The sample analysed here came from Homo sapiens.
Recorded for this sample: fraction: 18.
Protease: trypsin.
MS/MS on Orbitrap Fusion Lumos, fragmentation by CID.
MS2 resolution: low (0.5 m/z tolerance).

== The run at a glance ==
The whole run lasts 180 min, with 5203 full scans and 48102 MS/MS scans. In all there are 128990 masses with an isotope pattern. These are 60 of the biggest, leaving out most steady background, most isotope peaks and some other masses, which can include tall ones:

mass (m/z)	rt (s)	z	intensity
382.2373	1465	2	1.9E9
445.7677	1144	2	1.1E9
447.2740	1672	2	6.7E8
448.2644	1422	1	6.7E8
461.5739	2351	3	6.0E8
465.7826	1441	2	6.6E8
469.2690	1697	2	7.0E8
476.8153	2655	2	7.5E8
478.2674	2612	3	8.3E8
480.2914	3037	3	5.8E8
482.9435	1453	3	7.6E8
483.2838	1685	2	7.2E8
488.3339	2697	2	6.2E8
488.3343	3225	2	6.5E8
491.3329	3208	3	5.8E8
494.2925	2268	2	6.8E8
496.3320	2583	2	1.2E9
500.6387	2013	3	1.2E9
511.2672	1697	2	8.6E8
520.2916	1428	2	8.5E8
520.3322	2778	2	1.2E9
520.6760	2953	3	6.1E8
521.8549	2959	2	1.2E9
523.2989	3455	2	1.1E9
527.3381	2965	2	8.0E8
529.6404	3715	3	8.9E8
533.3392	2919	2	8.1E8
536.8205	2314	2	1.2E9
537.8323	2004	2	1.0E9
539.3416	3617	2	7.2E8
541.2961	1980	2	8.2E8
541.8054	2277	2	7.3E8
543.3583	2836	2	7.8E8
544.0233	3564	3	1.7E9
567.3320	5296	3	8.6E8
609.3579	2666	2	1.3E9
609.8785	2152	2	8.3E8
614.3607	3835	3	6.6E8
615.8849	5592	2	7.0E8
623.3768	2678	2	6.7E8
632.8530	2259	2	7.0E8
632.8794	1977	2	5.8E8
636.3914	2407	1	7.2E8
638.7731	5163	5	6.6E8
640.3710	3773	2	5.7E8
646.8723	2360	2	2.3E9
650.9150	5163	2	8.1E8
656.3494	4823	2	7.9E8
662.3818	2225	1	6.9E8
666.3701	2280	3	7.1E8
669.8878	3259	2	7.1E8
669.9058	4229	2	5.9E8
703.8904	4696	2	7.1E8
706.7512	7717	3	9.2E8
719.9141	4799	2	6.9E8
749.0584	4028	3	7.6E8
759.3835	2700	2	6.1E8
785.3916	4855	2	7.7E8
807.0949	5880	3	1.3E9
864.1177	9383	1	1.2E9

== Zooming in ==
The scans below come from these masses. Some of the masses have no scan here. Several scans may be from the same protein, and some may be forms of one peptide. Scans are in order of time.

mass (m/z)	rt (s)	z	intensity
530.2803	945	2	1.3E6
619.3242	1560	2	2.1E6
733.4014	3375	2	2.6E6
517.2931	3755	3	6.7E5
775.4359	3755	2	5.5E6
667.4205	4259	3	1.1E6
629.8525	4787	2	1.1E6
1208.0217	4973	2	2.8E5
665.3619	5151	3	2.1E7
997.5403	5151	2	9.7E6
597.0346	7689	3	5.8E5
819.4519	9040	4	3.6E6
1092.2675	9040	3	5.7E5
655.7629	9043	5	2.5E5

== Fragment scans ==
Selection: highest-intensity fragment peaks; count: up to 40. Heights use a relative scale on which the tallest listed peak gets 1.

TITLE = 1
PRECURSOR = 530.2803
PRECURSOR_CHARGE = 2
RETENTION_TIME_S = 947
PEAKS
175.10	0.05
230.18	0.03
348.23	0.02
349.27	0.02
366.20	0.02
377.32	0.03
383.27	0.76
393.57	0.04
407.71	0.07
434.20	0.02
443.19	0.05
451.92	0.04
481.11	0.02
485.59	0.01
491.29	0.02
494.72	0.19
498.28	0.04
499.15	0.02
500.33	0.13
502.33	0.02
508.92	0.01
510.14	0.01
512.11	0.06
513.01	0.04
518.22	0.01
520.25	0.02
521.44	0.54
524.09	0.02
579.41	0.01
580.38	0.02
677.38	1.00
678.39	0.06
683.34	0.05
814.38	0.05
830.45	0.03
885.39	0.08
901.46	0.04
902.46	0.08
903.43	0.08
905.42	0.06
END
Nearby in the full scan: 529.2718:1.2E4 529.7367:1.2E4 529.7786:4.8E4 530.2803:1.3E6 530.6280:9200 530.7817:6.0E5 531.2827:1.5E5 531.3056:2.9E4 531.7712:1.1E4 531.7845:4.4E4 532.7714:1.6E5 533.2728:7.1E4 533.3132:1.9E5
Ion assignments: y1 at 175.10, y3 at 383.27, y4 at 498.28, y6 at 683.34, b1 at 377.32, b4 at 677.38, b5 at 814.38, b5^2 at 407.71, b6 at 885.39, precursor-H2O^2 at 521.44, b4 M+1 at 678.39
Proposed peptides:
1. (+229.16)-FGQDHAR, 0.99
From: DnaJ homolog subfamily C member 13 (DNAJC13, O75165)

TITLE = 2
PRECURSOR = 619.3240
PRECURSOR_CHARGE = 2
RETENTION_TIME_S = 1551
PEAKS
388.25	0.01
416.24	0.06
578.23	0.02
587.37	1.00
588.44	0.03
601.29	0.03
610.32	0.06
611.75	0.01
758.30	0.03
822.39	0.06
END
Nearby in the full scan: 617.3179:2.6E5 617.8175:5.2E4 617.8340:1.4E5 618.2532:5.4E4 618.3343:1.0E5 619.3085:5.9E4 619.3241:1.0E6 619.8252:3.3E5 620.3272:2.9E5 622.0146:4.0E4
Ion assignments: a2 at 388.25, precursor-H2O^2 at 610.32
Proposed peptides:
1. (+229.16)-SVM(+15.99)SGDQLR, 0.90
From: GTPase-activating protein and VPS9 domain-containing protein 1 (GAPVD1, Q14C86)

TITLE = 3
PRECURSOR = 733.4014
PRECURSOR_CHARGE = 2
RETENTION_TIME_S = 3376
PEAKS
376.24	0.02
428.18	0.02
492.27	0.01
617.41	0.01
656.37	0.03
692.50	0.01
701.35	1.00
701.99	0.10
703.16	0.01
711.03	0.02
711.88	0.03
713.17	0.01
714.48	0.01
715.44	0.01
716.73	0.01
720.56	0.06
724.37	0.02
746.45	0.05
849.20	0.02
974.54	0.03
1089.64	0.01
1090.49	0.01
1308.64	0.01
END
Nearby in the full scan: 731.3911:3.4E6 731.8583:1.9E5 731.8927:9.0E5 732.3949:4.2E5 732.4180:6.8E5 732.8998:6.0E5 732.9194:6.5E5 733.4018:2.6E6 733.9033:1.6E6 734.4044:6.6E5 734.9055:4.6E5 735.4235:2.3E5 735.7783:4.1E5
Ion assignments: y1 at 376.24, y3 at 617.41, y4 at 746.45, y6 at 974.54, b2 at 492.27, b7 at 1090.49, precursor-H2O^2 at 724.37
Proposed peptides:
1. (+229.16)-M(+15.99)DLDEQLK(+229.16), 0.99
From: Transcription elongation factor SPT5 (SUPT5H, O00267)

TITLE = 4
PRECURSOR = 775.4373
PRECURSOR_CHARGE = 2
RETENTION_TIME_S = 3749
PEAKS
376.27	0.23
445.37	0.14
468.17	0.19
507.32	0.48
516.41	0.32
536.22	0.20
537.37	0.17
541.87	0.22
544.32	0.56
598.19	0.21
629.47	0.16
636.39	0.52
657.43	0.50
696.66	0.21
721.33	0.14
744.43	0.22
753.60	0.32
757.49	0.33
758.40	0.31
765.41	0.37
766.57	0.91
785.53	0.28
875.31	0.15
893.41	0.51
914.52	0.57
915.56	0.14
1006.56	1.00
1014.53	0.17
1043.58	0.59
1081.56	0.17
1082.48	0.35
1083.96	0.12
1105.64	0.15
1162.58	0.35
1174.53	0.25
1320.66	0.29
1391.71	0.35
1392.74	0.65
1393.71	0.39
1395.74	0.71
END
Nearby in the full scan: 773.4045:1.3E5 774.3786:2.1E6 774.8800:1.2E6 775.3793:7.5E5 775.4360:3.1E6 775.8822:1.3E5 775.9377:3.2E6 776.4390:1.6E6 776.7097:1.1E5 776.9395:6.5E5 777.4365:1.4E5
Ion assignments: y1 at 376.27, y2 at 507.32, y3 at 636.39, y4 at 765.41, y5 at 893.41, y6 at 1006.56, y7 at 1105.64, y8 at 1162.58, b3 at 445.37, b4 at 544.32, b5 at 657.43, b6 at 785.53, b7 at 914.52, b8 at 1043.58, b9 at 1174.53, a5 at 629.47, precursor-H2O^2 at 766.57, b7 M+1 at 915.56
Proposed peptides:
1. (+229.16)-GTGVLQEEMK(+229.16), 0.99
From: Conserved oligomeric Golgi complex subunit 1 (COG1, Q8WTW3)

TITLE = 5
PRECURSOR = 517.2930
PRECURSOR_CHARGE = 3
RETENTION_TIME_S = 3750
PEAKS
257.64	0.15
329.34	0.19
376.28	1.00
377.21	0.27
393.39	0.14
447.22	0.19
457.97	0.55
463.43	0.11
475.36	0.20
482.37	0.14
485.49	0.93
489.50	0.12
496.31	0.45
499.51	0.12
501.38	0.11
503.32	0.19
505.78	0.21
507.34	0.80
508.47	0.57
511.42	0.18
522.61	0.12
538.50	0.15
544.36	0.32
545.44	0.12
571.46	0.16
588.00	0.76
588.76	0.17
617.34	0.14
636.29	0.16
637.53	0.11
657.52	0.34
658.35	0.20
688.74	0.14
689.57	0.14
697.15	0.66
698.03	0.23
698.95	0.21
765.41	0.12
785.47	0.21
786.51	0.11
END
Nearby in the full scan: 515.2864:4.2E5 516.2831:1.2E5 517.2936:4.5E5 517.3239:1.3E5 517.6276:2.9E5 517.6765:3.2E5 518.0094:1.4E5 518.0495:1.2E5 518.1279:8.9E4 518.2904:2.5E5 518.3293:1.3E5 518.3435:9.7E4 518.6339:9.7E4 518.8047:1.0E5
The same neutral mass as scan 4, in a different charge state and at about the same time. Recurring here: scan 4's b4, b5, b6, y1, y2, y3 and y4.
Ion assignments: y1 at 376.28, y2 at 507.34, y3 at 636.29, y4 at 765.41, y5^2 at 447.22, b4 at 544.36, b5 at 657.52, b5^2 at 329.34, b6 at 785.47, b6^2 at 393.39, b7^2 at 457.97, b8^2 at 522.61, b9^2 at 588.00, precursor-H2O^3 at 511.42, y1 M+1 at 377.21, b4 M+1 at 545.44, b6 M+1 at 786.51
Proposed peptides:
1. (+229.16)-GTGVLQEEMK(+229.16), 0.99
From: Conserved oligomeric Golgi complex subunit 1 (COG1, Q8WTW3)

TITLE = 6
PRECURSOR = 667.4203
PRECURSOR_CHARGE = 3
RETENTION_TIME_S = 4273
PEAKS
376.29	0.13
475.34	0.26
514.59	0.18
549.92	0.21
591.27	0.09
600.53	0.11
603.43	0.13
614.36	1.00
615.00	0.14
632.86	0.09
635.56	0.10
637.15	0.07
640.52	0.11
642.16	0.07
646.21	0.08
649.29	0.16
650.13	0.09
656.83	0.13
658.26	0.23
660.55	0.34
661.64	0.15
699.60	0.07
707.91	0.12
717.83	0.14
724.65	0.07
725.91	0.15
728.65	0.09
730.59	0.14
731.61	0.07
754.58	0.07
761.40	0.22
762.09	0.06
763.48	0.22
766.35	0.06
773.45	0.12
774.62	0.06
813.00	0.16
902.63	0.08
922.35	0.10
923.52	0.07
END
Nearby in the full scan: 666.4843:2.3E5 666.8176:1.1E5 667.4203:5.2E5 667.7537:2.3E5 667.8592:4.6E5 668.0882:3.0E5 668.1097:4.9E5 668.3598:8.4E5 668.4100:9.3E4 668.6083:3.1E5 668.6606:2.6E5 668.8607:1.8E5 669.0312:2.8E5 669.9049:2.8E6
Ion assignments: y1 at 376.29, y2 at 475.34, y3 at 603.43, y4 at 660.55, y5 at 773.45, y6 at 902.63, y12^2 at 707.91, b6^2 at 514.59, b7^2 at 549.92, b8^2 at 614.36, b10^2 at 699.60, b11^2 at 763.48, b12^2 at 813.00, b2-H2O at 640.52, b11-H2O^2 at 754.58, y4 M+1 at 661.64, y5 M+1 at 774.62
Proposed peptides:
1. (+229.16)-K(+229.16)AAGLQAEIGQVK(+229.16), 0.99
From: ELKS/Rab6-interacting/CAST family member 1 (ERC1, Q8IUD2)

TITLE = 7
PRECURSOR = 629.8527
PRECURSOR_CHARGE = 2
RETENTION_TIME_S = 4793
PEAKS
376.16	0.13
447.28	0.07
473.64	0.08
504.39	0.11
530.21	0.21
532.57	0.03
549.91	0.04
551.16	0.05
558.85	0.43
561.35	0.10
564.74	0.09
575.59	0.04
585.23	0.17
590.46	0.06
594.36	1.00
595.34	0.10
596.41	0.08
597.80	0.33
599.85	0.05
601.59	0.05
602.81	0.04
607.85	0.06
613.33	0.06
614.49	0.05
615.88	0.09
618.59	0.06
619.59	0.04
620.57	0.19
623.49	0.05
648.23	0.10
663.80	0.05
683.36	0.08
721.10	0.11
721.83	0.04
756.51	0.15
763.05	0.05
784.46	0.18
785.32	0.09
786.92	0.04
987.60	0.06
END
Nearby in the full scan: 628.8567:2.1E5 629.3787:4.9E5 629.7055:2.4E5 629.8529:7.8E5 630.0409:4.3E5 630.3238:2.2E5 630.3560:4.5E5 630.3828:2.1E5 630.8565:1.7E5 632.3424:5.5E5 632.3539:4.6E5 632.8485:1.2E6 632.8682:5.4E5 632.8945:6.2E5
Ion assignments: no assignments
Proposed peptides: none found

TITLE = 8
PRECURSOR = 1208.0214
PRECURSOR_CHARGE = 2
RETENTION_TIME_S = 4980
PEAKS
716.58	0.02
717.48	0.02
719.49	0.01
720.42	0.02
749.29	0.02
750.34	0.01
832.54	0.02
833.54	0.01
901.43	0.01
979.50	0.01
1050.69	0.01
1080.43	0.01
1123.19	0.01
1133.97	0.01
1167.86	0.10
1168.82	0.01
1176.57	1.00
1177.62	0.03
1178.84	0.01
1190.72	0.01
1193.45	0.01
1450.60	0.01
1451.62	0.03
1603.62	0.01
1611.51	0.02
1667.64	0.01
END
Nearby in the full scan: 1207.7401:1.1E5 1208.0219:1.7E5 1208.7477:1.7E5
Ion assignments: no assignments
Proposed peptides:
1. (+229.16)-M(+15.99)QNWC(+57.02)PSWSEDETLC(+57.02)AR, 0.60
From: Eukaryotic translation initiation factor 2A (EIF2A, Q9BY44), if the peptide is right

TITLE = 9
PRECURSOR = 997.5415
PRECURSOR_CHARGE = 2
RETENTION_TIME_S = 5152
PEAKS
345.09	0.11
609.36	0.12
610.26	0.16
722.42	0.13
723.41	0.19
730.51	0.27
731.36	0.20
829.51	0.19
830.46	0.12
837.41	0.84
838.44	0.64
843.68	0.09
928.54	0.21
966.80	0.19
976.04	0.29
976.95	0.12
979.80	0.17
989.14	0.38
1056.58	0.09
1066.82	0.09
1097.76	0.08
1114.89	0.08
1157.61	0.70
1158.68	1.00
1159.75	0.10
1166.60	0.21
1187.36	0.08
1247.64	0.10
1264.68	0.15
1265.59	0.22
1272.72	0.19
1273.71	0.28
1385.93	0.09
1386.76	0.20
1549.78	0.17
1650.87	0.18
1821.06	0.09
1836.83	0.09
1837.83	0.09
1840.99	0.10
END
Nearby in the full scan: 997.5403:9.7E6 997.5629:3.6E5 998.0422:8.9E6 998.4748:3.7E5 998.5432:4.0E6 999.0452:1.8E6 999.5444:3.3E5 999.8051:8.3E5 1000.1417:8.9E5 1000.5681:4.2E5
Ion assignments: y7 at 730.51, y8 at 829.51, y9 at 928.54, y10 at 1056.58, y11 at 1157.61, y12 at 1272.72, y13 at 1385.93, b1 at 345.09, b3 at 609.36, b4 at 722.42, b5 at 837.41, b9 at 1264.68, b9-NH3 at 1247.64, y8 M+1 at 830.46
Proposed peptides:
1. (+229.16)-DTYLDTQVVGQTGVIR, 0.99
From: Transcription elongation factor SPT5 (SUPT5H, O00267)

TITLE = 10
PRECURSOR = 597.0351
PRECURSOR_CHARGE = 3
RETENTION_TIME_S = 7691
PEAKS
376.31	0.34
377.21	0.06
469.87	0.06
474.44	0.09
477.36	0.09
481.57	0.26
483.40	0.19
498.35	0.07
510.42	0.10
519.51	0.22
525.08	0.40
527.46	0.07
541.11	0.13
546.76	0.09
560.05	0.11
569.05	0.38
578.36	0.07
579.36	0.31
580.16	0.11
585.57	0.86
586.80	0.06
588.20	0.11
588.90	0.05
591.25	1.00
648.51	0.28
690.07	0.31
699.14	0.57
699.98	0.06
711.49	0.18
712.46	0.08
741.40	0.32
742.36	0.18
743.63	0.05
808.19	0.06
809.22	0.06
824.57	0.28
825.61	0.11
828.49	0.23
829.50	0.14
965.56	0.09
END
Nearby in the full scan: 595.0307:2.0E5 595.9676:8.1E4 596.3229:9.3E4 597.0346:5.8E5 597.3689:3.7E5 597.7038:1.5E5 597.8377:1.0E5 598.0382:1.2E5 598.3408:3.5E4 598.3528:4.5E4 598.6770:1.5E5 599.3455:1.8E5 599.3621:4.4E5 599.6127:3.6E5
Ion assignments: y6 at 741.40, y7 at 828.49, y8 at 965.56, y8^2 at 483.40, b3 at 527.46, b5 at 711.49, b6 at 824.57, b7^2 at 481.57, b8^2 at 525.08, b12^2 at 743.63, b13^2 at 808.19, y4-H2O at 498.35, y8-H2O^2 at 474.44, precursor-H2O^3 at 591.25, b5 M+1 at 712.46, y6 M+1 at 742.36, b6 M+1 at 825.61, y7 M+1 at 829.50
Proposed peptides:
1. (+229.16)-LLAALLHSPQLVER, 0.99
From: Protein NCBP2AS2 (NCBP2AS2, Q69YL0)

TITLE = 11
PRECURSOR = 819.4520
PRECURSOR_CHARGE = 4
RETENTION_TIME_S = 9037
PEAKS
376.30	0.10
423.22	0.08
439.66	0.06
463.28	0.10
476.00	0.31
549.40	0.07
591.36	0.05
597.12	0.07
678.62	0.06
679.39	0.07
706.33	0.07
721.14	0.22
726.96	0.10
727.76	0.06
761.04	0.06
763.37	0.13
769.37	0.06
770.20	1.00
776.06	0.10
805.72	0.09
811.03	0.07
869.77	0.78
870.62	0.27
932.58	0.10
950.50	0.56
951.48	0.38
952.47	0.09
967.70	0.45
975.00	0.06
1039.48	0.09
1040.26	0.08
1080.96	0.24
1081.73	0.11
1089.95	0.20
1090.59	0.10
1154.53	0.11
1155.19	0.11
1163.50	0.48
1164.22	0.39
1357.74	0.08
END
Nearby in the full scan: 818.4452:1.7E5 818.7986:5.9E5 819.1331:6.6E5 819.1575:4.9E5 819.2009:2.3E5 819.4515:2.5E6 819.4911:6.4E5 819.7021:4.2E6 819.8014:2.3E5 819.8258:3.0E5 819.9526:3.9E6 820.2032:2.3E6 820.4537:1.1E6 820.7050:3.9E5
Ion assignments: y1 at 376.30, y2 at 463.28, y3 at 591.36, y4 at 706.33, y6 at 950.50, y6^2 at 476.00, y7^2 at 549.40, y10^2 at 721.14, b13^2 at 975.00, b15^2 at 1089.95, b16^2 at 1163.50, y6-H2O at 932.58, b11^2 or y13^2 at 869.77, b15-H2O^2 or b15-NH3^2 at 1080.96, b16-H2O^2 or b16-NH3^2 at 1154.53, y6 M+1 at 951.48
Proposed peptides:
1. (+229.16)-VILAEFDYK(+229.16)AEPLETFPFDQSK(+229.16), 0.98
From: Sulfide:quinone oxidoreductase, mitochondrial (SQOR, Q9Y6N5)

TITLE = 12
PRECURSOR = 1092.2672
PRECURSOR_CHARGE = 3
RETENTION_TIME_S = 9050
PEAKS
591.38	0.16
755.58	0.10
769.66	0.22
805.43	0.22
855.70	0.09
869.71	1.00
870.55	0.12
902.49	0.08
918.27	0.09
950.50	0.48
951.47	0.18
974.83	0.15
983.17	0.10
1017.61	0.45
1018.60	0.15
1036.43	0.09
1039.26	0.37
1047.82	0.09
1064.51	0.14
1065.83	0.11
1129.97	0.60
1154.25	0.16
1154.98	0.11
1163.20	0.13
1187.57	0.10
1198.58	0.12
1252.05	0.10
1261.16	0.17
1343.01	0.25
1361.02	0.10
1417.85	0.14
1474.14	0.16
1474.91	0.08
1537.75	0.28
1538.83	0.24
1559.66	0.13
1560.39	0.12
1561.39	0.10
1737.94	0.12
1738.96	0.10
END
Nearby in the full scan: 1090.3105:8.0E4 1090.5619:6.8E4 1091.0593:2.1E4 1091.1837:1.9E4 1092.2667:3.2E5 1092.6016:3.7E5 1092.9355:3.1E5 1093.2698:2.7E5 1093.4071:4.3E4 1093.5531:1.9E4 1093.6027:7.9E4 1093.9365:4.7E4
The same neutral mass as scan 11, at another charge and at about the same time. Recurring here: scan 11's b13^2, b16^2, y3 and y6.
Ion assignments: y3 at 591.38, y6 at 950.50, y8 at 1198.58, y11 at 1537.75, y15^2 at 1129.97, y16^2 at 1187.57, y19^2 at 1361.02, y21^2 at 1474.14, y21^3 at 983.17, b5 at 755.58, b6 at 902.49, b7 at 1017.61, b10^2 at 805.43, b12^2 at 918.27, b13^2 at 974.83, b14^2 at 1039.26, b16^2 at 1163.20, b19^2 at 1343.01, b16-H2O^2 at 1154.25, y11^2 or b9^2 at 769.66, b11^2 or y13^2 at 869.71, b11 or y13 at 1737.94, y6 M+1 at 951.47, b7 M+1 at 1018.60, y11 M+1 at 1538.83
Proposed peptides:
1. (+229.16)-VILAEFDYK(+229.16)AEPLETFPFDQSK(+229.16), 0.99
From: Sulfide:quinone oxidoreductase, mitochondrial (SQOR, Q9Y6N5)

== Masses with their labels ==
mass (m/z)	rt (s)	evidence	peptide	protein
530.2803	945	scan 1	(+229.16)-FGQDHAR	DNAJC13
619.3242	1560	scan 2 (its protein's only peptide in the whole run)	(+229.16)-SVM(+15.99)SGDQLR	GAPVD1 (rests on one peptide)
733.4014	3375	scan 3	(+229.16)-M(+15.99)DLDEQLK(+229.16)	SUPT5H
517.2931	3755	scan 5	(+229.16)-GTGVLQEEMK(+229.16)	COG1
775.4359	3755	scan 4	(+229.16)-GTGVLQEEMK(+229.16)	COG1
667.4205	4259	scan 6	(+229.16)-K(+229.16)AAGLQAEIGQVK(+229.16)	ERC1
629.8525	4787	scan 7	unassigned	-
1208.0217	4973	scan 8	(+229.16)-M(+15.99)QNWC(+57.02)PSWSEDETLC(+57.02)AR (uncertain)	EIF2A, if the peptide is right
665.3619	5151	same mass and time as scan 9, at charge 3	(+229.16)-DTYLDTQVVGQTGVIR	SUPT5H
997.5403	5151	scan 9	(+229.16)-DTYLDTQVVGQTGVIR	SUPT5H
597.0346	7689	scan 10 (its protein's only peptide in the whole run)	(+229.16)-LLAALLHSPQLVER	NCBP2AS2 (rests on one peptide)
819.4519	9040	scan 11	(+229.16)-VILAEFDYK(+229.16)AEPLETFPFDQSK(+229.16)	SQOR
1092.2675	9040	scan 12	(+229.16)-VILAEFDYK(+229.16)AEPLETFPFDQSK(+229.16)	SQOR
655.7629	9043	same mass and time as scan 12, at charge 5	(+229.16)-VILAEFDYK(+229.16)AEPLETFPFDQSK(+229.16)	SQOR

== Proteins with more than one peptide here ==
- Scans 3 and 9: 2 peptides of Transcription elongation factor SPT5 (SUPT5H, O00267). These scans cover residues 990-1005 and 1067-1074 of its 1087 residues.